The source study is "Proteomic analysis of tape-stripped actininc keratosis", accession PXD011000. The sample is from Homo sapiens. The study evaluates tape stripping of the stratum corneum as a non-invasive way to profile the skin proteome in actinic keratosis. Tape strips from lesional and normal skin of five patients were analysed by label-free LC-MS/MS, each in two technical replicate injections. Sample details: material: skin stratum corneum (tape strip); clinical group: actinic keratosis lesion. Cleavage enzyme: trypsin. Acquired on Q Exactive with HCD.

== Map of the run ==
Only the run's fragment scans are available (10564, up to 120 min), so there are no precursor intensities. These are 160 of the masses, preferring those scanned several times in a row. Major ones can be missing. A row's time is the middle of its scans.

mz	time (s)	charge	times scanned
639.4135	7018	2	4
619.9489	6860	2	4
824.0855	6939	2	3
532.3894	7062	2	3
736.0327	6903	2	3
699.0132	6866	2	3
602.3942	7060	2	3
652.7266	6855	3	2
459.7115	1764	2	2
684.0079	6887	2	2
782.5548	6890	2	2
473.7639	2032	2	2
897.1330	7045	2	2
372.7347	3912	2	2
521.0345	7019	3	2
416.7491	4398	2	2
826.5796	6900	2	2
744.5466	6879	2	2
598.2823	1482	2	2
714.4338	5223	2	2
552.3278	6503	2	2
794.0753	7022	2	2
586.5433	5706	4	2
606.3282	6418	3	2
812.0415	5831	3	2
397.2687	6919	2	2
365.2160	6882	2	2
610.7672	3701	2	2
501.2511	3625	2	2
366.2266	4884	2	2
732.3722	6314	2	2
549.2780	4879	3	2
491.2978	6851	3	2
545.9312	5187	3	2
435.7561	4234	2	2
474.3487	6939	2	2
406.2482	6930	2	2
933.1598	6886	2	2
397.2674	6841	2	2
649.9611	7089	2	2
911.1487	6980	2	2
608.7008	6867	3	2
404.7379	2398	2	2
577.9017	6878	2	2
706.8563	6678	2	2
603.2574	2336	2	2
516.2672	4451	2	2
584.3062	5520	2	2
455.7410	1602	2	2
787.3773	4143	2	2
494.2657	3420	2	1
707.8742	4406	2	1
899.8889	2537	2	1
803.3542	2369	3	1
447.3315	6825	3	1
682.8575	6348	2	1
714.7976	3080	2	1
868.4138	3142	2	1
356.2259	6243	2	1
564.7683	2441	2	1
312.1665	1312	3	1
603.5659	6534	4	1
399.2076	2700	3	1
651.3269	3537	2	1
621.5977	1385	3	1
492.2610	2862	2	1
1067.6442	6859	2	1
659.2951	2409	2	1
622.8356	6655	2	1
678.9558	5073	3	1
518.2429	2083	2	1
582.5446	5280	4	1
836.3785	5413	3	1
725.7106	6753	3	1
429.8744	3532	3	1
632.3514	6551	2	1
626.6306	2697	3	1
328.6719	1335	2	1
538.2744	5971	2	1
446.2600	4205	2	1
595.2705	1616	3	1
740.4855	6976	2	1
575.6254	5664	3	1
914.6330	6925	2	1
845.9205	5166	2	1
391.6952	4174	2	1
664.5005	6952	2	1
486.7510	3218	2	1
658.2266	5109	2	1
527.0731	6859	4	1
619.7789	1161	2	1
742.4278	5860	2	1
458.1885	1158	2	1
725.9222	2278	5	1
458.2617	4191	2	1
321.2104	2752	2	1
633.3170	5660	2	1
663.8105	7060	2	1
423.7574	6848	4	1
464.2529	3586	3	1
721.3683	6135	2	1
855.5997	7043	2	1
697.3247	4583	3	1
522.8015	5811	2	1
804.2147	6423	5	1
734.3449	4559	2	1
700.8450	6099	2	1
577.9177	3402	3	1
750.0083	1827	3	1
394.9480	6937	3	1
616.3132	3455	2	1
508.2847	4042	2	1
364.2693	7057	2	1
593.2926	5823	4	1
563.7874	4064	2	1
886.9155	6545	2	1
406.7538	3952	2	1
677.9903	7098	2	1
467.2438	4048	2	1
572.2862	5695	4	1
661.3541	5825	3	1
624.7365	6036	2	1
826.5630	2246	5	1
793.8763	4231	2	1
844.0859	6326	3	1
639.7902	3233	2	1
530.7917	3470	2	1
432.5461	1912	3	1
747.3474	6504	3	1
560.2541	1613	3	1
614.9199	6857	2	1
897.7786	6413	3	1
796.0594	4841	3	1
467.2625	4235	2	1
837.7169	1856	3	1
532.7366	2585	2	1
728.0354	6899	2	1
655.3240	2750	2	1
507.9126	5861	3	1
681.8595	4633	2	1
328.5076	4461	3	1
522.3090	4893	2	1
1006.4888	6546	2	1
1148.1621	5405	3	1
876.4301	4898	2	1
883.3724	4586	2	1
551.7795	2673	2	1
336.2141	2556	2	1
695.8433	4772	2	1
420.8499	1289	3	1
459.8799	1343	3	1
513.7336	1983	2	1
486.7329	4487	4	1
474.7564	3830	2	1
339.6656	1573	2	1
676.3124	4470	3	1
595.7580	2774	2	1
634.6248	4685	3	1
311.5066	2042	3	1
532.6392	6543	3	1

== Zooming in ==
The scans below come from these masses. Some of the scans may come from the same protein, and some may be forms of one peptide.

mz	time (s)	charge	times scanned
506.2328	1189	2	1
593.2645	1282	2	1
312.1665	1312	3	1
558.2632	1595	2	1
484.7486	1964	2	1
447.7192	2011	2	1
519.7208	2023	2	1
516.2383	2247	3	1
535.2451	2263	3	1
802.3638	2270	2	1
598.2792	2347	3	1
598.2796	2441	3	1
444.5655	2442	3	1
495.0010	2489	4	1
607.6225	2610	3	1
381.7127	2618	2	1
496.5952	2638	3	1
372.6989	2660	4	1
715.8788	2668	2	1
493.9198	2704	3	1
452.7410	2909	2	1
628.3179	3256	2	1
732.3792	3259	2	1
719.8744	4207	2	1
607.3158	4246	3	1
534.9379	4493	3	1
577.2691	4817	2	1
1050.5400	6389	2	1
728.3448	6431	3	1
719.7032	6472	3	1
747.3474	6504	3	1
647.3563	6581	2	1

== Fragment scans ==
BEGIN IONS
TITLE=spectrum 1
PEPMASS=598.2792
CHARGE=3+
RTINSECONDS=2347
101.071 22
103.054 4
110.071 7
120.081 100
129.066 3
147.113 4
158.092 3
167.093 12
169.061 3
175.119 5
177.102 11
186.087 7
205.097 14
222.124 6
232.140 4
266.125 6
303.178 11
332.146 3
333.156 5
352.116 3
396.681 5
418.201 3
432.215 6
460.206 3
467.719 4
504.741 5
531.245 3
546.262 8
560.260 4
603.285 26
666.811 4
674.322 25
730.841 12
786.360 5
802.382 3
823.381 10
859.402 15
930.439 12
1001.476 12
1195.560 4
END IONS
Assignments: 120.081 is immonium F, 603.285 is y6, 674.322 is y7, 101.071 is immonium Q, 859.402 is y9, 205.097 is b2, 930.439 is y10, 1001.476 is y11, 730.841 is y15++, 177.102 is a2, 303.178 is y3, 823.381 is y17++, 546.262 is y5, 110.071 is immonium H, 186.087 is internal GQ, 266.125 is internal H[+57.0215]A, 333.156 is b3, 786.360 is y16-NH3++, 175.119 is y1, 396.681 is b7++, 666.811 is y13++, 467.719 is b9++, 232.140 is y2, 560.260 is b11++, 1195.560 is y12, 332.146 is internal HH[+57.0215], 802.382 is y8, 460.206 is internal GAHH[+57.0215], 129.066 is internal GA, 158.092 is y1-NH3
First choice: FGQGAHH[+57.0215]AAGQAGNEAGR - 80%; alternatively FGQGAH[+57.0215]HAAGQAGNEAGR - 10%
The doubt is over which residue is modified.

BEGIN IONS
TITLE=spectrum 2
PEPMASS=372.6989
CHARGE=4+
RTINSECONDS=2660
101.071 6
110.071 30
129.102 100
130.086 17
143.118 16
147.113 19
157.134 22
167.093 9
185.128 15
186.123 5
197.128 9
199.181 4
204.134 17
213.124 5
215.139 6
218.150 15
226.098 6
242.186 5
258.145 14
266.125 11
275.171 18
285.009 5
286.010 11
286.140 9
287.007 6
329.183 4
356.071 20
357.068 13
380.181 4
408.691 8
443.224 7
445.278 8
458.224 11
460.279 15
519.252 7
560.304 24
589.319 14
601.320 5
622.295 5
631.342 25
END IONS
Assignments: 129.102 is a1, 110.071 is immonium H, 147.113 is y1, 275.171 is y3, 130.086 is y1-NH3, 204.134 is y2, 258.145 is y3-NH3, 589.319 is b5-H2O, 458.224 is b8++, 443.224 is y5-NH3, 101.071 is immonium Q, 186.123 is y2-H2O
First choice: [+57.0215]-VAHEINHGIGQAGK - 25%; alternatively VAHEINH[+57.0215]GIGQAGK - 5%; alternatively VAH[+57.0215]EINHGIGQAGK - 5%
The doubt is over which residue is modified.

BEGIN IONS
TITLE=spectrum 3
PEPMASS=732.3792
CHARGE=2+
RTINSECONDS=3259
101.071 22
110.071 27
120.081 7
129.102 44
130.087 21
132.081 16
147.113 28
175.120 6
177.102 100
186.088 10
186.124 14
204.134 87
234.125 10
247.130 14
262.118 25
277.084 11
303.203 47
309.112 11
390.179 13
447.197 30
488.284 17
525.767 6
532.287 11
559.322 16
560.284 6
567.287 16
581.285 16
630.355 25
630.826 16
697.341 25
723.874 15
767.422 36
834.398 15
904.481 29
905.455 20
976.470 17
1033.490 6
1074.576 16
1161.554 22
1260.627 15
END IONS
Assignments: 177.102 is a1, 204.134 is y2, 303.203 is y3, 129.102 is y1-H2O, 767.422 is y8, 447.197 is b4, 904.481 is y9, 147.113 is y1, 110.071 is immonium H, 630.355 is y7, 262.118 is b2, 697.341 is b6, 101.071 is immonium Q, 1161.554 is b11, 130.087 is y1-NH3, 905.455 is b8, 976.470 is b9, 488.284 is y5, 559.322 is y6, 1074.576 is y11, 630.826 is b12++, 581.285 is b11++, 834.398 is b7, 723.874 is prec-NH3++, 1260.627 is b12, 186.124 is y2-H2O, 390.179 is b3, 532.287 is a5, 234.125 is a2, 186.088 is internal GQ, 120.081 is immonium F, 1033.490 is b10, 560.284 is b5
First choice: [+57.0215]-FGQGIHHAAGQVGK - 75%

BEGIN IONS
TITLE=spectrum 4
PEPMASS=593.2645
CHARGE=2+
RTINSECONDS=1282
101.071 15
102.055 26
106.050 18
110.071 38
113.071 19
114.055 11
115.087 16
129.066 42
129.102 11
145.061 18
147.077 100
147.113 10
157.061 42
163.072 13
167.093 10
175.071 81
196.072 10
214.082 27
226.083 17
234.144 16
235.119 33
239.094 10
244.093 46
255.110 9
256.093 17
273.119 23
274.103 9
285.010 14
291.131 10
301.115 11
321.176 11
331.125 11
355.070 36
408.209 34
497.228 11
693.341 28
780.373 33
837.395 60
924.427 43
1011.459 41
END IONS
Assignments: 147.077 is a2, 175.071 is b2, 837.395 is y9, 244.093 is b3-H2O, 924.427 is y10, 157.061 is b2-H2O, 1011.459 is y11, 408.209 is y4, 780.373 is y8, 693.341 is y7, 102.055 is immonium E, 145.061 is internal SG, 256.093 is internal GES-H2O, 234.144 is y2, 331.125 is b4-H2O, 497.228 is y11-H2O++, 321.176 is y3, 129.102 is y1-H2O, 147.113 is y1, 274.103 is internal GES
First choice: SSSSGSVGESSSK - 99%

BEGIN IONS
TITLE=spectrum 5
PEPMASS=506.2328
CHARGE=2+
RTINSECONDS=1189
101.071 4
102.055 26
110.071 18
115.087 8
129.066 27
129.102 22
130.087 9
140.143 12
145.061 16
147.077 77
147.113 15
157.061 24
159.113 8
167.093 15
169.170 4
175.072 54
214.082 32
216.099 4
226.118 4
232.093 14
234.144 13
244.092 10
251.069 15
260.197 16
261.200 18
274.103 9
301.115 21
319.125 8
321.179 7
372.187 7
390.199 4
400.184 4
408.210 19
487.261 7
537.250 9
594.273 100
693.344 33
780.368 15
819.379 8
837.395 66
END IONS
Compared with scan 4, this peptide measures about 174.06 Da lighter. The peaks in common include scan 4's b2, y1, y2, y3, y4, y7, y8 and y9.
Assignments: 594.273 is y6, 147.077 is a2, 837.395 is y9, 175.072 is b2, 693.344 is y7, 214.082 is b3-H2O, 102.055 is immonium E, 157.061 is b2-H2O, 129.102 is y1-H2O, 301.115 is b4-H2O, 408.210 is y4, 145.061 is internal SG, 147.113 is y1, 780.368 is y8, 232.093 is b3, 234.144 is y2, 537.250 is y5, 274.103 is internal GES, 130.087 is y1-NH3, 319.125 is b4, 819.379 is y9-H2O, 321.179 is y3, 390.199 is y4-H2O, 400.184 is b5-H2O
First choice: SSGSVGESSSK - 99%

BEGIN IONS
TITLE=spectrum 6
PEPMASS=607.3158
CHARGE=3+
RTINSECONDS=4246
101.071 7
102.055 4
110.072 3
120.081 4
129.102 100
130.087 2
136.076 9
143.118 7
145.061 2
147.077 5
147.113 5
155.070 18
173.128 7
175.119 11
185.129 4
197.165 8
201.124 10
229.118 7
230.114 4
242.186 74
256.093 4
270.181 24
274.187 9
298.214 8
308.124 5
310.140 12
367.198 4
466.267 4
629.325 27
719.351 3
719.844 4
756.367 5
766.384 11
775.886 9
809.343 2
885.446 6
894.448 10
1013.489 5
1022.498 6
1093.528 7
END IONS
Assignments: 129.102 is a1, 242.186 is a2, 629.325 is y5, 270.181 is b2, 766.384 is y6, 175.119 is y1, 894.448 is y7, 201.124 is internal EV-CO, 775.886 is y14++, 274.187 is y2, 229.118 is internal EV, 101.071 is immonium Q, 1093.528 is y9, 1022.498 is y8, 102.055 is immonium E, 110.072 is immonium H, 719.351 is y13++, 145.061 is internal GS
First choice: [+57.0215]-VILGSEAAQQHPEEVR - 70%

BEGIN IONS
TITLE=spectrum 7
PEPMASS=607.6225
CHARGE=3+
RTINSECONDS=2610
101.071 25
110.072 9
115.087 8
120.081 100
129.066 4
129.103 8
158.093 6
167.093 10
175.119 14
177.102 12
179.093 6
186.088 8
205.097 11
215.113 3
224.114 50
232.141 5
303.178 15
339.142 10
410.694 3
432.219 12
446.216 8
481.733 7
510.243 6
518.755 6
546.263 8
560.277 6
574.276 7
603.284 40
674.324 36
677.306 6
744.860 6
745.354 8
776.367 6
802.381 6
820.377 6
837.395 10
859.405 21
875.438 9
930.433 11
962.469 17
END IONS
Assignments: 120.081 is immonium F, 603.284 is y6, 674.324 is y7, 101.071 is immonium Q, 859.405 is y9, 962.469 is b9, 303.178 is y3, 175.119 is y1, 177.102 is a2, 432.219 is y4, 205.097 is b2, 930.433 is y10, 837.395 is y17++, 110.072 is immonium H, 446.216 is b8++, 546.263 is y5, 186.088 is internal GQ, 481.733 is b9++, 574.276 is b11++, 510.243 is b10++, 158.093 is y1-NH3, 802.381 is y8, 744.860 is y15++, 820.377 is b7, 232.141 is y2, 129.066 is internal AG, 215.113 is y2-NH3, 410.694 is b7++
First choice: FGQGVHH[+57.0215]AAGQAGNEAGR - 35%; alternatively FGQGVH[+57.0215]HAAGQAGNEAGR - 35%
The doubt is over which residue is modified.

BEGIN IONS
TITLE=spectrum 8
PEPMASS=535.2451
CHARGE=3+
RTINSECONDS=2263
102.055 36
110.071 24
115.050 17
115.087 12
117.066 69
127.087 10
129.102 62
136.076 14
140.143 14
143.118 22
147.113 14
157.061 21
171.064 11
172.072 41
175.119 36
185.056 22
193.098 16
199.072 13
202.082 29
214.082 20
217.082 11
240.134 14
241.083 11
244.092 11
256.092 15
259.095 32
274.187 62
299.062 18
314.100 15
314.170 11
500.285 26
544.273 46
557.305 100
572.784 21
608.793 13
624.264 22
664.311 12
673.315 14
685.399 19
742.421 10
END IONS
Assignments: 557.305 is y5, 117.066 is a1, 274.187 is y2, 544.273 is y10++, 175.119 is y1, 102.055 is immonium E, 500.285 is y4, 685.399 is y6, 673.315 is y12++, 199.072 is internal SE-H2O, 608.793 is y11++, 664.311 is y12-H2O++, 244.092 is internal NE, 217.082 is internal SE
First choice: [+57.0215]-SNEEGSEEKGPEVR - 25%; alternatively SNE[+57.0215]EGSEEKGPEVR - 20%; alternatively SNEEGSEE[+57.0215]KGPEVR - 10%; alternatively SNEEGSE[+57.0215]EKGPEVR - 10%
The doubt is over which residue is modified.

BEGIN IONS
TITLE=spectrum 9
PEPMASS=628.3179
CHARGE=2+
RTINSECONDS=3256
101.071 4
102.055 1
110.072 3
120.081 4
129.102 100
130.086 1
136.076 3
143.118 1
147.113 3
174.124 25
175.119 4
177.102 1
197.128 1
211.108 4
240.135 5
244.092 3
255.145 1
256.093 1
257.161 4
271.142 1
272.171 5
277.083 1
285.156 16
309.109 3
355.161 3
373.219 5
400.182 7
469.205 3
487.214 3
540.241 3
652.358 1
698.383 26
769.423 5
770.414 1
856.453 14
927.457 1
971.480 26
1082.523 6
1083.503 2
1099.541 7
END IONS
Assignments: 129.102 is a1, 971.480 is y9, 698.383 is y6, 285.156 is b2, 856.453 is y8, 400.182 is b3, 1099.541 is y10, 373.219 is y3, 769.423 is y7, 272.171 is y2, 101.071 is immonium Q, 175.119 is y1, 257.161 is a2, 540.241 is b5-H2O, 469.205 is b4-H2O, 244.092 is internal QD, 487.214 is b4, 255.145 is y2-NH3, 102.055 is immonium E, 197.128 is internal PV
First choice: [+57.0215]-VQDSAPVETPR - 85%

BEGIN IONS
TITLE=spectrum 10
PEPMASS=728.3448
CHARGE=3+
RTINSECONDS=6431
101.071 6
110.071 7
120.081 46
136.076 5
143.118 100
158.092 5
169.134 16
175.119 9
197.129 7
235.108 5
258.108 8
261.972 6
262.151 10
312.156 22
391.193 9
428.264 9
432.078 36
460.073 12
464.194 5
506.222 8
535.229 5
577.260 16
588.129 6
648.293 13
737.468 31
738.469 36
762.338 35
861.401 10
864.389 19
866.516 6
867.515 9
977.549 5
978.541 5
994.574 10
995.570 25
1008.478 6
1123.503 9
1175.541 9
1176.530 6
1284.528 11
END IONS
Assignments: 120.081 is immonium F, 762.338 is y7, 312.156 is internal PVD, 864.389 is b7, 577.260 is y5, 648.293 is y6, 861.401 is y8, 262.151 is y2, 175.119 is y1, 1123.503 is y10, 1175.541 is b10, 391.193 is y3, 506.222 is y4, 258.108 is internal AAD, 110.071 is immonium H, 1008.478 is y9, 158.092 is y1-NH3, 136.076 is immonium Y, 535.229 is b4, 464.194 is b3
First choice: YYHASLEPVDFVNAADESR - 90%

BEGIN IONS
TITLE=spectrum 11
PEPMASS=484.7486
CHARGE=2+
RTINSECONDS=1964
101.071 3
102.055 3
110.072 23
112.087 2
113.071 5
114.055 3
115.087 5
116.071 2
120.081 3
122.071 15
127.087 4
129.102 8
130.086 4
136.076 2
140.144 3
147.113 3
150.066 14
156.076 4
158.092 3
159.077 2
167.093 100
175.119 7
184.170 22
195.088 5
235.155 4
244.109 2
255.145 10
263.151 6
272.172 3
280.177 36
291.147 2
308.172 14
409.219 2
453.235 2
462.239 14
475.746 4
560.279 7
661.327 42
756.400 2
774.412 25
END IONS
Assignments: 167.093 is a1, 661.327 is y6, 280.177 is a2, 774.412 is y7, 110.072 is immonium H, 308.172 is b2, 255.145 is y2-NH3, 175.119 is y1, 560.279 is y5, 475.746 is prec-H2O++, 272.172 is y2, 158.092 is y1-NH3, 756.400 is y7-H2O, 112.087 is immonium R-NH3, 409.219 is b3
First choice: H[+57.0215]LTSNSPR - 45%; alternatively [+57.0215]-HLTSNSPR - 45%
The doubt is over which residue is modified.

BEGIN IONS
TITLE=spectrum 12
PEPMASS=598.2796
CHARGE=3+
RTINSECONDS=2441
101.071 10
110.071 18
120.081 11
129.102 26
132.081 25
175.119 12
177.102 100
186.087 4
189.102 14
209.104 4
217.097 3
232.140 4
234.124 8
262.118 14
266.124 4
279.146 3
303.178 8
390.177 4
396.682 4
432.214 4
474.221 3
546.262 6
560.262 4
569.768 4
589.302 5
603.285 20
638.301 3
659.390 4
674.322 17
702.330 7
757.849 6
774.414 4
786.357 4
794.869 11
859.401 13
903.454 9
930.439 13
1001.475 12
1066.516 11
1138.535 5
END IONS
Assignments: 177.102 is a1, 603.285 is y6, 110.071 is immonium H, 674.322 is y7, 262.118 is b2, 859.401 is y9, 930.439 is y10, 175.119 is y1, 1001.475 is y11, 120.081 is immonium F, 794.869 is y17++, 101.071 is immonium Q, 234.124 is a2, 303.178 is y3, 702.330 is y15++, 757.849 is y16-NH3++, 546.262 is y5, 1138.535 is y12, 569.768 is y12++, 209.104 is internal AH, 560.262 is b11++, 186.087 is internal GQ, 390.177 is b3, 396.682 is b7++, 232.140 is y2, 786.357 is y17-NH3++, 266.124 is internal GAH, 638.301 is y13++
First choice: [+57.0215]-FGQGAHHAAGQAGNEAGR - 85%

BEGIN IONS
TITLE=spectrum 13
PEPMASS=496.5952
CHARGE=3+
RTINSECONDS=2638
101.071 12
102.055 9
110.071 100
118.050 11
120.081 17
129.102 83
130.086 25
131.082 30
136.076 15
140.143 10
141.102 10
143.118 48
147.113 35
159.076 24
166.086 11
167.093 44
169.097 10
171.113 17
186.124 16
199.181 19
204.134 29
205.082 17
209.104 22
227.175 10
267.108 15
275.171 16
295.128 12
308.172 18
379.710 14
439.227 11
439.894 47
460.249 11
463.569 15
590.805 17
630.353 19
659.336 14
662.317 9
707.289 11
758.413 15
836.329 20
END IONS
Assignments: 110.071 is immonium H, 129.102 is y1-H2O, 143.118 is a2, 439.894 is y12+++, 147.113 is y1, 204.134 is y2, 130.086 is y1-NH3, 630.353 is y7, 308.172 is b3, 171.113 is b2, 590.805 is y11++, 186.124 is y2-H2O, 275.171 is y3, 463.569 is y13+++, 659.336 is y12++, 101.071 is immonium Q, 460.249 is y5, 102.055 is immonium E
First choice: VAHEINH[+57.0215]GIGQAGK - 60%; alternatively VAHE[+57.0215]INHGIGQAGK - 15%
The doubt is over which residue is modified.

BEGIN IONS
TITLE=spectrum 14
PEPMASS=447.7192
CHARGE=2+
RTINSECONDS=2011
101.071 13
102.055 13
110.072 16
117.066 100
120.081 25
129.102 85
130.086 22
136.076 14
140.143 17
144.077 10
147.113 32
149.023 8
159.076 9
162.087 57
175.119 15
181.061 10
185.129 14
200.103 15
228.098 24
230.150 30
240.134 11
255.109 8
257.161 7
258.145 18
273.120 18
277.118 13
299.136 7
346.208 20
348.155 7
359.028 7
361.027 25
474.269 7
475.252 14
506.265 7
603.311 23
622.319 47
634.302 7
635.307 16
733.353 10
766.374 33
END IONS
Assignments: 117.066 is a1, 129.102 is y1-H2O, 622.319 is y5, 147.113 is y1, 120.081 is immonium F, 130.086 is y1-NH3, 346.208 is y3, 258.145 is y2-NH3, 273.120 is b2, 475.252 is y4, 102.055 is immonium E, 101.071 is immonium Q, 733.353 is y6-NH3, 255.109 is b2-H2O, 257.161 is y2-H2O, 348.155 is internal FEA
First choice: [+57.0215]-SQFEAQK - 75%

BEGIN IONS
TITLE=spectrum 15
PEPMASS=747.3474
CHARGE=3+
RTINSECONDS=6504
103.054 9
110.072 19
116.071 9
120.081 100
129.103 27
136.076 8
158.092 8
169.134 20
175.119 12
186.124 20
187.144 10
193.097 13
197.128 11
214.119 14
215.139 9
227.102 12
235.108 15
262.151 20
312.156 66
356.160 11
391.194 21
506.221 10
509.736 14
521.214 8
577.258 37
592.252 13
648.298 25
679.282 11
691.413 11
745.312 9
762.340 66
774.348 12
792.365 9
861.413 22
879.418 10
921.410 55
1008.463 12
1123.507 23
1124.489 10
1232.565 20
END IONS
Against scan 10, the neutral mass is about 57.01 Da heavier. Recurring here: scan 10's y2, y3, y4, y5, y6, y7, y8 and y10. Moved by the same mass: that scan's b3 to 521.214, b7 to 921.410, b10 to 1232.565.
Assignments: 120.081 is immonium F, 762.340 is y7, 312.156 is internal PVD, 921.410 is b7, 577.258 is y5, 648.298 is y6, 1123.507 is y10, 861.413 is y8, 391.194 is y3, 1232.565 is b10, 262.151 is y2, 169.134 is internal PV-CO, 186.124 is internal VN-CO, 110.072 is immonium H, 214.119 is internal VN, 509.736 is b8++, 592.252 is b4, 193.097 is a1, 227.102 is internal EP, 175.119 is y1, 356.160 is a2, 197.128 is internal PV, 679.282 is b5, 506.221 is y4, 745.312 is y7-NH3, 792.365 is b6, 521.214 is b3, 136.076 is immonium Y, 158.092 is y1-NH3
First choice: [+57.0215]-YYHASLEPVDFVNAADESR - 55%; alternatively YYH[+57.0215]ASLEPVDFVNAADESR - 15%
The doubt is over which residue is modified.

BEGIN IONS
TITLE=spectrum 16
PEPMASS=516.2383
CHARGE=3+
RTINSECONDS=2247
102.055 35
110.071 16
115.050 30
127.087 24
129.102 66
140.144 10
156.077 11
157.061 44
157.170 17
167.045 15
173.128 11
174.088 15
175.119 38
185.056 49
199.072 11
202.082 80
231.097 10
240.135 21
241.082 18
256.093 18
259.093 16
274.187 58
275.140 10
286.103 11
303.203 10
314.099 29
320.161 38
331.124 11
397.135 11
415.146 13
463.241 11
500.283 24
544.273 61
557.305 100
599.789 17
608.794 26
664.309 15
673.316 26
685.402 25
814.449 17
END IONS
Assignments: 557.305 is y5, 202.082 is b2, 544.273 is y10++, 274.187 is y2, 185.056 is b2-NH3, 175.119 is y1, 102.055 is immonium E, 314.099 is b3-NH3, 673.316 is y12++, 608.794 is y11++, 685.402 is y6, 500.283 is y4, 241.082 is internal EE-H2O, 814.449 is y7, 599.789 is y11-H2O++, 259.093 is internal EE, 174.088 is a2, 664.309 is y12-H2O++, 331.124 is b3, 463.241 is y8-H2O++, 231.097 is internal EE-CO
First choice: SNEEGSEEKGPEVR - 99%

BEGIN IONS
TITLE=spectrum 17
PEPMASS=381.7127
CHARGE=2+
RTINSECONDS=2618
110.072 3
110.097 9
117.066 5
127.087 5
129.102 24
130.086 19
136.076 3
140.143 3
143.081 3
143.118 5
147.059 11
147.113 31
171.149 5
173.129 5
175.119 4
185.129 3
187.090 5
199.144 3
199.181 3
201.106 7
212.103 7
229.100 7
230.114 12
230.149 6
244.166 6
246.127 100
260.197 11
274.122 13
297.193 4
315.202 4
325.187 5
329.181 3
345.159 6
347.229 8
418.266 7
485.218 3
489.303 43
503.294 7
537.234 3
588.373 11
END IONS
Assignments: 147.113 is y1, 129.102 is y1-H2O, 130.086 is y1-NH3, 260.197 is y2, 347.229 is y3, 418.266 is y4, 345.159 is b3, 185.129 is b2, 485.218 is b5-H2O
First choice: LAC[+57.0215]ASIK - 95%

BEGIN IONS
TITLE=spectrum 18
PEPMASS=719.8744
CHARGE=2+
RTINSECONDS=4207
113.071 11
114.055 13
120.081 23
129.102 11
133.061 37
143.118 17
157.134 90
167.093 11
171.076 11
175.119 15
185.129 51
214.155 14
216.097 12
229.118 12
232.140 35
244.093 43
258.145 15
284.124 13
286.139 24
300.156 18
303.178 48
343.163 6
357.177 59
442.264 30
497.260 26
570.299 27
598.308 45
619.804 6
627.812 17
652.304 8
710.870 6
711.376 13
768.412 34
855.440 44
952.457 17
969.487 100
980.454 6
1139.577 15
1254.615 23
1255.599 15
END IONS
Assignments: 969.487 is y9, 157.134 is a2, 357.177 is b4, 185.129 is b2, 303.178 is y3, 598.308 is y5, 855.440 is y8, 232.140 is y2, 768.412 is y7, 570.299 is y11++, 497.260 is y4, 286.139 is internal LDG, 1254.615 is y12, 300.156 is b3, 952.457 is y9-NH3, 627.812 is y12++, 175.119 is y1, 258.145 is internal SGI, 229.118 is internal LD, 710.870 is prec-H2O++
First choice: ALDGINSGITH[+57.0215]AGR - 90%

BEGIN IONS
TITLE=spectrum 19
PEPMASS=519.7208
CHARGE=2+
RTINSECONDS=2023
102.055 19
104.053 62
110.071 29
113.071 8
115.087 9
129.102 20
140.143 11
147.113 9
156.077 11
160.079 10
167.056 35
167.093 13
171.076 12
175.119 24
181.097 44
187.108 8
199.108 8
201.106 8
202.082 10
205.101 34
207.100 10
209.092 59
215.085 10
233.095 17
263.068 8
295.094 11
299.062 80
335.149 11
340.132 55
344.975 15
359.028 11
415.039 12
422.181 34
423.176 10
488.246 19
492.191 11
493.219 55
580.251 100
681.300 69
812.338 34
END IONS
Assignments: 580.251 is y5, 681.300 is y6, 104.053 is immonium M, 209.092 is b2-H2O, 340.132 is b3-H2O, 493.219 is y4, 812.338 is y7, 205.101 is internal MT-CO, 422.181 is y3, 175.119 is y1, 102.055 is a1, 233.095 is internal MT, 335.149 is y2, 215.085 is internal MT-H2O, 199.108 is a2
First choice: EPMTSASC[+57.0215]R - 99%

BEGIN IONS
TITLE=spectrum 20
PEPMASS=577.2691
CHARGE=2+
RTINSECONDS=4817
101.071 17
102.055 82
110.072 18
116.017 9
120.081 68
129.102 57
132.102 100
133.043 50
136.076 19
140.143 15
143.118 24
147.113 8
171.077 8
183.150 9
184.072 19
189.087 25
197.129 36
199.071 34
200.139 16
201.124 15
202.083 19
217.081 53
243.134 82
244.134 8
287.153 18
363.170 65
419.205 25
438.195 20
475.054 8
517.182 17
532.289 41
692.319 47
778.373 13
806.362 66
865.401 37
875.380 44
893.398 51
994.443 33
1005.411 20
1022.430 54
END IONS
Assignments: 132.102 is y1, 243.134 is y2-H2O, 102.055 is immonium E, 120.081 is immonium F, 806.362 is b6, 1022.430 is b8, 217.081 is internal SE, 893.398 is b7, 133.043 is immonium C(cam), 692.319 is b5, 875.380 is b7-H2O, 532.289 is b4, 865.401 is a7, 199.071 is internal SE-H2O, 994.443 is a8, 419.205 is b3, 189.087 is internal SE-CO, 438.195 is b7-H2O++, 1005.411 is b8-NH3, 202.083 is internal NS, 184.072 is internal NS-H2O, 287.153 is b2-NH3, 778.373 is a6
First choice: FRDLC[+57.0215]NSEL - 99%

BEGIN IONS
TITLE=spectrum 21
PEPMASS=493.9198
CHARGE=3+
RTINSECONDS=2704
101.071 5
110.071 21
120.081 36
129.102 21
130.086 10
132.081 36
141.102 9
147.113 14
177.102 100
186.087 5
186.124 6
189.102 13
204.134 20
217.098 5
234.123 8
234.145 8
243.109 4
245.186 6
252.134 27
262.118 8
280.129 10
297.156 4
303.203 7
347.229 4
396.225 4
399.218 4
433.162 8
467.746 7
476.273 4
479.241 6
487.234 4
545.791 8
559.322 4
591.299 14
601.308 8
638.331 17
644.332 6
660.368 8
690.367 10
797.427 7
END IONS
Assignments: 177.102 is a1, 120.081 is immonium F, 129.102 is y1-H2O, 110.071 is immonium H, 204.134 is y2, 638.331 is y13++, 147.113 is y1, 130.086 is y1-NH3, 660.368 is y7, 545.791 is y11++, 234.123 is a2, 262.118 is b2, 601.308 is y12-NH3++, 797.427 is y8, 303.203 is y3, 467.746 is y9++, 186.124 is y2-H2O, 101.071 is immonium Q, 186.087 is internal GQ, 559.322 is y6, 399.218 is y8++, 243.109 is internal GQG
First choice: [+57.0215]-FGQGVHHTAGQVGK - 85%

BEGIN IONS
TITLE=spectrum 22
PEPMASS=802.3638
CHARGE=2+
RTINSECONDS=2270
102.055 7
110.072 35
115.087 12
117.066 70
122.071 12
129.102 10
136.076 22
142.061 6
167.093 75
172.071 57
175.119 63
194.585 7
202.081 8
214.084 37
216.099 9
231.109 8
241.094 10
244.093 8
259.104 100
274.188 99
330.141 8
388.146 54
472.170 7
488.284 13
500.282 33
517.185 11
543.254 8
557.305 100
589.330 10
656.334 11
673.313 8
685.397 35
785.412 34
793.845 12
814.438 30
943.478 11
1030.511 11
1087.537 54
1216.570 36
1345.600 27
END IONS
Compared with scan 16, the neutral mass is about 57.02 Da heavier. Shared peaks include that scan's y1, y2, y4, y5, y6, y7 and y12++. Shifted by that mass: that scan's b2 to 259.104, b3 to 388.146.
Assignments: 259.104 is b2, 557.305 is y5, 274.188 is y2, 117.066 is a1, 175.119 is y1, 1087.537 is y10, 388.146 is b3, 1216.570 is y11, 685.397 is y6, 500.282 is y4, 814.438 is y7, 1345.600 is y12, 793.845 is prec-NH3++, 943.478 is y8, 1030.511 is y9, 517.185 is b4, 241.094 is b2-H2O, 216.099 is internal NE-CO, 244.093 is internal NE, 231.109 is a2, 673.313 is y12++, 102.055 is immonium E
First choice: [+57.0215]-SNEEGSEEKGPEVR - 75%

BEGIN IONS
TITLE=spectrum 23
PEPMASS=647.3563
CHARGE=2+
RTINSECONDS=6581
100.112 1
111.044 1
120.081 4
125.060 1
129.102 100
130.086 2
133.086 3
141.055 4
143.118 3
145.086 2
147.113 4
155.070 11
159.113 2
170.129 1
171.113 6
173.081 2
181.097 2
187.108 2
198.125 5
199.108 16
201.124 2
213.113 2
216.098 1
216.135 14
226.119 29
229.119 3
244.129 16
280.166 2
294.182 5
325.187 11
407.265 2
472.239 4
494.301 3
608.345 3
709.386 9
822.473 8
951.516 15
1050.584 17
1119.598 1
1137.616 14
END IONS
Assignments: 129.102 is a1, 226.119 is b2-H2O, 1050.584 is y9, 244.129 is b2, 951.516 is y8, 1137.616 is y10, 216.135 is a2, 325.187 is b3-H2O, 709.386 is y6, 822.473 is y7, 294.182 is y2, 147.113 is y1, 472.239 is b4, 120.081 is immonium F, 229.119 is internal VE, 608.345 is y5, 494.301 is y4, 407.265 is y3, 130.086 is y1-NH3, 159.113 is internal SV-CO, 187.108 is internal SV, 201.124 is internal SL, 1119.598 is y10-H2O, 216.098 is internal TN
First choice: [+57.0215]-VSVELTNSLFK - 80%

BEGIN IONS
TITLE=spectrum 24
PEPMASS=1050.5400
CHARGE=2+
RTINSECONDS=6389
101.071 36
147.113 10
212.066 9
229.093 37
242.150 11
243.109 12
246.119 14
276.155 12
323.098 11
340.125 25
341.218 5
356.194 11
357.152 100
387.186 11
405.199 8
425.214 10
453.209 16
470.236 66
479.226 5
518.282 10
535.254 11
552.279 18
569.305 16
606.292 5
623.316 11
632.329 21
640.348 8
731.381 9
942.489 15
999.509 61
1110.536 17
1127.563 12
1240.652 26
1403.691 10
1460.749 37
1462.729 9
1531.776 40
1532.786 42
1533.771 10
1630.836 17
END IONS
Assignments: 357.152 is b3, 470.236 is b4, 999.509 is y9, 1532.786 is y14 iso1, 1531.776 is y14, 229.093 is b2, 1460.749 is y13, 101.071 is immonium Q, 1240.652 is y11, 340.125 is b3-NH3, 632.329 is y5, 552.279 is b5-NH3, 1110.536 is y10-NH3, 1630.836 is y15, 569.305 is b5, 453.209 is b4-NH3, 942.489 is y8, 1127.563 is y10, 243.109 is internal NQ, 276.155 is y2, 387.186 is y3-H2O, 242.150 is internal QL, 623.316 is b6-NH3, 356.194 is internal NQL, 425.214 is internal PNVN, 518.282 is y4, 147.113 is y1, 212.066 is b2-NH3, 405.199 is y3, 640.348 is b6, 341.218 is internal QLV
First choice: NNQLVAGYLQGPNVNLEEK - 99%

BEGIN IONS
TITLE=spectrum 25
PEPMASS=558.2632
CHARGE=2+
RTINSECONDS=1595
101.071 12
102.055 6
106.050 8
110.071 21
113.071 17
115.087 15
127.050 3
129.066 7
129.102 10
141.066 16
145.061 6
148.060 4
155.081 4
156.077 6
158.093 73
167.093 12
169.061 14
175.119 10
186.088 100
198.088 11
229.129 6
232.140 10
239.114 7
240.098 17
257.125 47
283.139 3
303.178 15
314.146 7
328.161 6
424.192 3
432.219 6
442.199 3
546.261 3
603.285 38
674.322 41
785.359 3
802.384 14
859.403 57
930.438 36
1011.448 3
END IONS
Assignments: 186.088 is b2, 158.093 is a2, 859.403 is y9, 257.125 is b3, 674.322 is y7, 603.285 is y6, 930.438 is y10, 240.098 is b3-NH3, 303.178 is y3, 169.061 is b2-NH3, 802.384 is y8, 101.071 is immonium Q, 232.140 is y2, 175.119 is y1, 314.146 is b4, 239.114 is b3-H2O, 129.066 is internal AG, 229.129 is a3, 102.055 is immonium E, 328.161 is internal AAGQ, 432.219 is y4, 546.261 is y5, 424.192 is b5-H2O, 785.359 is y8-NH3
First choice: NAAGQAGNEAGR - 99%

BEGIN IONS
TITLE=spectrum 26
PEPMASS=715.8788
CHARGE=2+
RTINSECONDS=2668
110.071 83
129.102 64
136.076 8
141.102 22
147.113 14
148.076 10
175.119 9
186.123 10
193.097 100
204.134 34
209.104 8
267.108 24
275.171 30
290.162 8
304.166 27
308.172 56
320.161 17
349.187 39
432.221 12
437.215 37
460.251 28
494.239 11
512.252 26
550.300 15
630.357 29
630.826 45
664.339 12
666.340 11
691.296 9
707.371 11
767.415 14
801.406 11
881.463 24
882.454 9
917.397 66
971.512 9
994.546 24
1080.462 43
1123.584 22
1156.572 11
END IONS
Assignments: 110.071 is immonium H, 129.102 is y1-H2O, 308.172 is b3, 630.826 is y12++, 437.215 is b4, 204.134 is y2, 275.171 is y3, 630.357 is y7, 460.251 is y5, 994.546 is y10, 881.463 is y9, 267.108 is internal HE, 1123.584 is y11, 550.300 is b5, 147.113 is y1, 767.415 is y8, 664.339 is b6, 666.340 is y13++, 707.371 is prec-NH3++, 801.406 is b7, 494.239 is internal HEIN, 186.123 is y2-H2O, 971.512 is b9, 209.104 is internal AH, 290.162 is b3-H2O
First choice: VAHEINHGIGQAGK - 99%

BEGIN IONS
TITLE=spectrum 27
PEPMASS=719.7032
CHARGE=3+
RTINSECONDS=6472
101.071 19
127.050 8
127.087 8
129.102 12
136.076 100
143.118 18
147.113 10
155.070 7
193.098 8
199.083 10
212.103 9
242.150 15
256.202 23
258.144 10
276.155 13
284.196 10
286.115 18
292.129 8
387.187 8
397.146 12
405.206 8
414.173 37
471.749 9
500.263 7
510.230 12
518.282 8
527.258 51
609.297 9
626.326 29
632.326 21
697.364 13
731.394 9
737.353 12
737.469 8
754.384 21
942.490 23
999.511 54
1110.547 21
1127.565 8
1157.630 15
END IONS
Against scan 24, this peptide measures about 57.02 Da heavier. Recurring here: scan 24's y1, y2, y4, y5, y8, y9 and y10. Moved by the same mass: that scan's b2 to 286.115, b3 to 414.173, b4 to 527.258, b5 to 626.326, b6 to 697.364.
Assignments: 136.076 is immonium Y, 999.511 is y9, 527.258 is b4, 414.173 is b3, 626.326 is b5, 942.490 is y8, 754.384 is b7, 1110.547 is y10-NH3, 632.326 is y5, 101.071 is immonium Q, 286.115 is b2, 242.150 is internal QL, 697.364 is b6, 276.155 is y2, 510.230 is b4-NH3, 397.146 is b3-NH3, 737.353 is b7-NH3, 129.102 is y1-H2O, 258.144 is y2-H2O, 147.113 is y1, 284.196 is internal LVA, 212.103 is internal PN, 731.394 is y6, 471.749 is y8++, 609.297 is b5-NH3, 292.129 is internal AGY, 387.187 is y3-H2O, 518.282 is y4, 1127.565 is y10, 500.263 is y9++
First choice: [+57.0215]-NNQLVAGYLQGPNVNLEEK - 70%

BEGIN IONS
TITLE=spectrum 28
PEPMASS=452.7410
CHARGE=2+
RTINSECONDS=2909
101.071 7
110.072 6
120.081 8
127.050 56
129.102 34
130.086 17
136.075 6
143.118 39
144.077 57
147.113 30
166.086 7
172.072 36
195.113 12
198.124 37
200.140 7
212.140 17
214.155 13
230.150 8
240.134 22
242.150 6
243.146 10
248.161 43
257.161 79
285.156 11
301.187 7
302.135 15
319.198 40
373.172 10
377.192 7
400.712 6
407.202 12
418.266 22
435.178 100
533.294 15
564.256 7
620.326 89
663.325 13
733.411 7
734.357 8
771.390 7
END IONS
Assignments: 620.326 is y6, 257.161 is a2, 144.077 is a1, 248.161 is y2, 319.198 is y3, 172.072 is b1, 129.102 is y1-H2O, 147.113 is y1, 418.266 is y4, 130.086 is y1-NH3, 533.294 is y5, 302.135 is internal SDV, 285.156 is b2, 373.172 is internal SDVA, 230.150 is y2-H2O, 733.411 is y7, 301.187 is y3-H2O
First choice: [+57.0215]-NLSDVATK - 90%

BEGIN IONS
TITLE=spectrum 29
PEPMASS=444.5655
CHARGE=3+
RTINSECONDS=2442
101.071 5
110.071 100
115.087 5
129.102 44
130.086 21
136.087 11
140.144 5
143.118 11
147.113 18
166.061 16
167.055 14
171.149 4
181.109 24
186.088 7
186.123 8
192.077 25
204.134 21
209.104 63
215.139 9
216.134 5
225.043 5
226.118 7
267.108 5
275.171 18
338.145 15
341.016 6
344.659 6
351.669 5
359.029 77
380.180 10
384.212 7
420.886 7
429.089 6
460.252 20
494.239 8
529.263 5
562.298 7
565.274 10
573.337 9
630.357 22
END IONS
Relative to scan 26, this peptide measures about 99.07 Da lighter. Shared peaks include that scan's y1, y2, y3, y5 and y7. Moved by the same mass: that scan's b3 to 209.104 (b2 here), b4 to 338.145 (b3 here), b6 to 565.274 (b5 here).
Assignments: 110.071 is immonium H, 209.104 is b2, 129.102 is y1-H2O, 181.109 is a2, 630.357 is y7, 204.134 is y2, 130.086 is y1-NH3, 460.252 is y5, 147.113 is y1, 275.171 is y3, 338.145 is b3, 380.180 is b7++, 565.274 is b5, 573.337 is y6, 494.239 is internal HEIN, 186.123 is y2-H2O, 384.212 is y8++, 420.886 is y12+++, 186.088 is internal GQ, 226.118 is b4++, 562.298 is y11++, 267.108 is internal HE, 101.071 is immonium Q, 351.669 is b6++, 529.263 is b10++
First choice: AHEINHGIGQAGK - 99%

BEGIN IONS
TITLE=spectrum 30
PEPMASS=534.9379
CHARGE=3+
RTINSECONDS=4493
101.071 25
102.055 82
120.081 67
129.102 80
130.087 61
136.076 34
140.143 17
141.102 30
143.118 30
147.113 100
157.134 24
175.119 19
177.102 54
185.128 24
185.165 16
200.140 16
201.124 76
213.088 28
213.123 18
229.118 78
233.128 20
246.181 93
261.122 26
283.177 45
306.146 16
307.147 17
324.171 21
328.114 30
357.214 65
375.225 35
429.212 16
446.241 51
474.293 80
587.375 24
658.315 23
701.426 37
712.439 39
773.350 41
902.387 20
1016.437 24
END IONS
Assignments: 147.113 is y1, 246.181 is y2, 102.055 is immonium E, 474.293 is y4, 129.102 is y1-H2O, 229.118 is internal VE, 201.124 is internal VE-CO, 357.214 is y3-H2O, 130.087 is y1-NH3, 446.241 is b3, 283.177 is b2, 773.350 is b6, 701.426 is y6, 375.225 is y3, 136.076 is immonium Y, 328.114 is internal PDD, 213.088 is internal PD, 261.122 is internal PY, 1016.437 is b8, 587.375 is y5, 658.315 is b5, 902.387 is b7, 233.128 is internal PY-CO, 429.212 is b3-NH3
First choice: [+57.0215]-KPYPDDENLVEVK - 50%; alternatively K[+57.0215]PYPDDENLVEVK - 5%
The doubt is over which residue is modified.

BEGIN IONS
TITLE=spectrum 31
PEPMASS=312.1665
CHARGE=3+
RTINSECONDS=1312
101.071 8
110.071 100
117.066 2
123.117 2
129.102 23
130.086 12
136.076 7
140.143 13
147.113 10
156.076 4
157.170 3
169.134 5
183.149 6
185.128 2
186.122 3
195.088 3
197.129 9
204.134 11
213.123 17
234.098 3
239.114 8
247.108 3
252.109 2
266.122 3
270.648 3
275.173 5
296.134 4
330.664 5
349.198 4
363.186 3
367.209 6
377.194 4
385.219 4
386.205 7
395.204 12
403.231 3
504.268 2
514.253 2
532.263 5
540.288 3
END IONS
Assignments: 110.071 is immonium H, 129.102 is y1-H2O, 395.204 is b4, 130.086 is y1-NH3, 204.134 is y2, 147.113 is y1, 239.114 is b2, 101.071 is immonium Q, 386.205 is y4-NH3, 367.209 is a4, 275.173 is y3, 532.263 is b5, 330.664 is b6++, 377.194 is b4-H2O, 385.219 is y4-H2O, 296.134 is b3, 186.122 is y2-H2O, 540.288 is y5, 270.648 is y5++, 403.231 is y4, 514.253 is b5-H2O, 504.268 is a5
First choice: HTGVHQAGK - 99%

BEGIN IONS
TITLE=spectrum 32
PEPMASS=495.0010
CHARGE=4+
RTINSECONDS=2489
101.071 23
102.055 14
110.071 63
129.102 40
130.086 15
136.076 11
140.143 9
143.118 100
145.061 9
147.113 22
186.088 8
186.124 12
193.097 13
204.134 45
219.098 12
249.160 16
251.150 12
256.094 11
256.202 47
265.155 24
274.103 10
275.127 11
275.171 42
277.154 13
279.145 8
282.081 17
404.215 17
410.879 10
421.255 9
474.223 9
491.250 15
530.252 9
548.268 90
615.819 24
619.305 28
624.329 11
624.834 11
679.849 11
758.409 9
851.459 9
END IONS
Assignments: 143.118 is a1, 548.268 is y6, 110.071 is immonium H, 256.202 is a2, 204.134 is y2, 275.171 is y3, 129.102 is y1-H2O, 619.305 is y7, 615.819 is b11++, 101.071 is immonium Q, 147.113 is y1, 404.215 is y4, 130.086 is y1-NH3, 491.250 is y5, 102.055 is immonium E, 186.124 is y2-H2O, 251.150 is internal IH, 275.127 is internal HH, 679.849 is b12++, 256.094 is internal GSE-H2O, 410.879 is b11+++, 274.103 is internal GSE, 145.061 is internal GS, 421.255 is b3, 530.252 is y6-H2O, 474.223 is y5-NH3, 851.459 is b7, 186.088 is internal AN
First choice: [+57.0215]-LIHHGVHHGANQAGSEAGK - 65%

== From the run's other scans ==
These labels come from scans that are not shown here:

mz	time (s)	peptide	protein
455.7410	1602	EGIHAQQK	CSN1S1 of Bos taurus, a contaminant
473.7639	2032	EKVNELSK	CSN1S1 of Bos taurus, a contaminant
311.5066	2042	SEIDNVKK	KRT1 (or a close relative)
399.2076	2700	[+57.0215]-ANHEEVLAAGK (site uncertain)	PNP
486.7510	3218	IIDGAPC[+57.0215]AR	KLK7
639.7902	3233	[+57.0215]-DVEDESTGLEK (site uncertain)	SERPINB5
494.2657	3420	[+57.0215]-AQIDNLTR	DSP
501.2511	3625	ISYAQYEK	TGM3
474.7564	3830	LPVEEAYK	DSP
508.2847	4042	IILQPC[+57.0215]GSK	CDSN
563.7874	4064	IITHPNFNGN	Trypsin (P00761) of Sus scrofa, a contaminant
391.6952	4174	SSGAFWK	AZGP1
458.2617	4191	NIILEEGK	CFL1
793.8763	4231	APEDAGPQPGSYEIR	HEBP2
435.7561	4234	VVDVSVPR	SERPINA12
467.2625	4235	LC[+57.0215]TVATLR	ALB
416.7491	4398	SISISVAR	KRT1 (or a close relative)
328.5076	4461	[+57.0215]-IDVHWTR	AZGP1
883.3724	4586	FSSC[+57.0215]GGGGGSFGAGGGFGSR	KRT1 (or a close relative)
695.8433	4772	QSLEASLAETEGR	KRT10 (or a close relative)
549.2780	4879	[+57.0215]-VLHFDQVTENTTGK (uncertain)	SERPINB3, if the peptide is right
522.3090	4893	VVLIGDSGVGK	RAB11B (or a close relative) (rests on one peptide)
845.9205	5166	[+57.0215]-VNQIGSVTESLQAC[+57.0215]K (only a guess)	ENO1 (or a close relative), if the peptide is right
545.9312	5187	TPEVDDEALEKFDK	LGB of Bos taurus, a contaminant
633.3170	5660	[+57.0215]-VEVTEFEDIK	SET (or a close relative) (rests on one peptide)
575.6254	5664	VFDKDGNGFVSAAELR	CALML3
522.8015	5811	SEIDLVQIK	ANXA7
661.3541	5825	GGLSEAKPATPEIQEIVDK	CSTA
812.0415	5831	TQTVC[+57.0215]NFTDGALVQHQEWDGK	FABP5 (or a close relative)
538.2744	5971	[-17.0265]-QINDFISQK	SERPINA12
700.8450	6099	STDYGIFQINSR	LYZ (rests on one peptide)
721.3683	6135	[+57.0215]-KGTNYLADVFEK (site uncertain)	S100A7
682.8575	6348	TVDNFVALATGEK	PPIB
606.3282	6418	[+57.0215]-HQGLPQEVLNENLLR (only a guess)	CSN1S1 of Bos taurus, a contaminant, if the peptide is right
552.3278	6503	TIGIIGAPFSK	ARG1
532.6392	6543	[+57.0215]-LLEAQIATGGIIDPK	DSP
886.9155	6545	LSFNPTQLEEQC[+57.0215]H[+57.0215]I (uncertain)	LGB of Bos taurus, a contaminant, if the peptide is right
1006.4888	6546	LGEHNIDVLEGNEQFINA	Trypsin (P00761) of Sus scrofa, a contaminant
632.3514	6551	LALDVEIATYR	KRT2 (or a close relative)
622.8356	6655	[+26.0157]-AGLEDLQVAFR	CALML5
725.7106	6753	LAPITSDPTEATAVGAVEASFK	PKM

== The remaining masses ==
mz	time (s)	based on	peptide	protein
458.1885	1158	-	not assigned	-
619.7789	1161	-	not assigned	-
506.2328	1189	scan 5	SSGSVGESSSK	KRT10 (or a close relative)
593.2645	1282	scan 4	SSSSGSVGESSSK	KRT10 (or a close relative)
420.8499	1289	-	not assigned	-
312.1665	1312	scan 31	HTGVHQAGK	SBSN
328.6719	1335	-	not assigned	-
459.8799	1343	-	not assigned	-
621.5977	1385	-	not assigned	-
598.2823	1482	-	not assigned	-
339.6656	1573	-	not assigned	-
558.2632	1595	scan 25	NAAGQAGNEAGR	SBSN
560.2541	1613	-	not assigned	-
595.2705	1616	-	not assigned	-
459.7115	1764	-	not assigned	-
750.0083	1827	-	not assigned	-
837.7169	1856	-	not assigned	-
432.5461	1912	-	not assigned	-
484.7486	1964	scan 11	H[+57.0215]LTSNSPR (site uncertain)	JUP
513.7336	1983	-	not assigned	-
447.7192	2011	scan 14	[+57.0215]-SQFEAQK (uncertain)	IDH1, if the peptide is right
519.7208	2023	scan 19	EPMTSASC[+57.0215]R	SLURP1
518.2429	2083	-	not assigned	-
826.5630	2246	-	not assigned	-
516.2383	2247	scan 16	SNEEGSEEKGPEVR	SFN
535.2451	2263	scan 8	[+57.0215]-SNEEGSEEKGPEVR (only a guess)	SFN, if the peptide is right
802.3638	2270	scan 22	[+57.0215]-SNEEGSEEKGPEVR (uncertain)	SFN, if the peptide is right
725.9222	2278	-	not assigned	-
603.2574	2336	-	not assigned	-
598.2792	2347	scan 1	FGQGAHH[+57.0215]AAGQAGNEAGR (site uncertain)	SBSN
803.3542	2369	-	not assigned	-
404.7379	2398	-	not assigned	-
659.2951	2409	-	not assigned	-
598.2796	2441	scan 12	[+57.0215]-FGQGAHHAAGQAGNEAGR	SBSN
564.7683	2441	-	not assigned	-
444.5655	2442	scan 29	AHEINHGIGQAGK	SBSN
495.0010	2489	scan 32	[+57.0215]-LIHHGVHHGANQAGSEAGK (uncertain)	SBSN, if the peptide is right
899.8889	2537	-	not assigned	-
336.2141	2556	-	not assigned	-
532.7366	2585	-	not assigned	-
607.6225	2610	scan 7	FGQGVHH[+57.0215]AAGQAGNEAGR (only a guess)	SBSN, if the peptide is right
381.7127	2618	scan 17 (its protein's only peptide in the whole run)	LAC[+57.0215]ASIK	OR52E6 (or a close relative) (rests on one peptide)
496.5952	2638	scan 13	VAHEINH[+57.0215]GIGQAGK (uncertain)	SBSN, if the peptide is right
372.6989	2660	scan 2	[+57.0215]-VAHEINHGIGQAGK (only a guess)	SBSN, if the peptide is right
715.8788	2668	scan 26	VAHEINHGIGQAGK	SBSN
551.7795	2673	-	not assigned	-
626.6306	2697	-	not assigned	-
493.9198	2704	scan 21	[+57.0215]-FGQGVHHTAGQVGK	SBSN
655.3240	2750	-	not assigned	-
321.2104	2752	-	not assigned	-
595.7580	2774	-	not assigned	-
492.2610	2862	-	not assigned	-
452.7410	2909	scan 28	[+57.0215]-NLSDVATK	JUP
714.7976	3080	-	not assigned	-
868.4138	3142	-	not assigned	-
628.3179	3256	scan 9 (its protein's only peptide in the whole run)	[+57.0215]-VQDSAPVETPR	HMOX1 (rests on one peptide)
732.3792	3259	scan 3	[+57.0215]-FGQGIHHAAGQVGK (uncertain)	SBSN, if the peptide is right
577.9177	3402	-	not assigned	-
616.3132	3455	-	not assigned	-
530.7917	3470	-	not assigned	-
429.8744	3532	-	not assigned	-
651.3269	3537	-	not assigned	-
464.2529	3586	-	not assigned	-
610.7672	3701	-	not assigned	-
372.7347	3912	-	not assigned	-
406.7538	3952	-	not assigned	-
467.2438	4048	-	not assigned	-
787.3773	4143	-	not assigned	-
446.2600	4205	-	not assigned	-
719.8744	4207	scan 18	ALDGINSGITH[+57.0215]AGR	SBSN
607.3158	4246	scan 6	[+57.0215]-VILGSEAAQQHPEEVR (uncertain)	DPP3, if the peptide is right
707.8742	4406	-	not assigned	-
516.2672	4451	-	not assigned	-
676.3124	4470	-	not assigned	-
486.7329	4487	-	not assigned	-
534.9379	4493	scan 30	[+57.0215]-KPYPDDENLVEVK (uncertain)	NPEPPS (or a close relative), if the peptide is right
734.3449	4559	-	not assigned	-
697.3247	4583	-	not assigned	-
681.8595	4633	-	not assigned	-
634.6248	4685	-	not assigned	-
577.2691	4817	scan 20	FRDLC[+57.0215]NSEL	SLURP1
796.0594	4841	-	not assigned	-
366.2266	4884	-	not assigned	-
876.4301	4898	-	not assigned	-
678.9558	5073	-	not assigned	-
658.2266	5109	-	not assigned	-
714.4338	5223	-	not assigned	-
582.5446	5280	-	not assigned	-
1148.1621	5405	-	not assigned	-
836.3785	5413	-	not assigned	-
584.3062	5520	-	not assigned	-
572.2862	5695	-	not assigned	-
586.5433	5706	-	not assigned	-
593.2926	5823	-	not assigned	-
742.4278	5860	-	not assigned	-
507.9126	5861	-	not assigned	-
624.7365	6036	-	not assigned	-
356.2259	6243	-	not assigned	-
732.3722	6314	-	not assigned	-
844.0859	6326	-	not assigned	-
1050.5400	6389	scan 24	NNQLVAGYLQGPNVNLEEK	IL1RN
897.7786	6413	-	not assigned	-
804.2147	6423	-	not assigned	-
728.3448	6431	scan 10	YYHASLEPVDFVNAADESR	SERPINB13
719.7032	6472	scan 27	[+57.0215]-NNQLVAGYLQGPNVNLEEK (uncertain)	IL1RN, if the peptide is right
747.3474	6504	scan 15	[+57.0215]-YYHASLEPVDFVNAADESR (uncertain)	SERPINB13, if the peptide is right
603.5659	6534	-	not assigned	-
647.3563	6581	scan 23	[+57.0215]-VSVELTNSLFK (uncertain)	JUP, if the peptide is right
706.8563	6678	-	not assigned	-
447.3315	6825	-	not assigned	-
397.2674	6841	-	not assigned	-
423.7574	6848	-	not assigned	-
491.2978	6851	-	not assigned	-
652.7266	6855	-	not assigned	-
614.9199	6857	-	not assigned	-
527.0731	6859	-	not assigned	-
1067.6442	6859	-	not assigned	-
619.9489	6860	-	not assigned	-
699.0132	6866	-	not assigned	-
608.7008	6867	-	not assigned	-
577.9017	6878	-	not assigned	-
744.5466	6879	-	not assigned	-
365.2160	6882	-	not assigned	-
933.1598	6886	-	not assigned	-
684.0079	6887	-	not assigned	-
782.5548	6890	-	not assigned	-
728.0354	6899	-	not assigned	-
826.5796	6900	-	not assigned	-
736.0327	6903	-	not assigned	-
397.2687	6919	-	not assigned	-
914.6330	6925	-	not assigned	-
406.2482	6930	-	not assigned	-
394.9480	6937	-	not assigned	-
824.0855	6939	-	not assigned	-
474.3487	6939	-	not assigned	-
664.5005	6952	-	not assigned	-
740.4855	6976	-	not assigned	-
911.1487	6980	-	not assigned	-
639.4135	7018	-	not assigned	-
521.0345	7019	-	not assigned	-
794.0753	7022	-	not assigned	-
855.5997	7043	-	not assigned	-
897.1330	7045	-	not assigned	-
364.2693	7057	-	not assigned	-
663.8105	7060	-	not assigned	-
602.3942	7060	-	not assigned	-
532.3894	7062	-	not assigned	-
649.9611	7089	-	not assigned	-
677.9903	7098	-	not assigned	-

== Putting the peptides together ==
- Scans 1, 12, 18, 21, 25, 26, 29 and 31: 7 peptides of Suprabasin (SBSN, Q6UWP8). These scans cover residues 50-63, 97-110, 158-169, 242-259, 278-291 and 481-489 of its 590 residues. Scans 2, 3, 7, 13 and 32 may belong here too.
- Scans 4 and 5: 2 peptides of Keratin, type I cytoskeletal 10 (KRT10, P13645). These scans cover residues 568-580 of its 584 residues.
- Scans 11 and 28: 2 peptides of Junction plakoglobin (JUP, P14923). These scans cover residues 360-367 and 378-385 of its 745 residues. Scan 23 may belong here too.
- Scans 19 and 20: 2 peptides of Secreted Ly-6/uPAR-related protein 1 (SLURP1, P55000). These scans cover residues 30-38 and 95-103 of its 103 residues.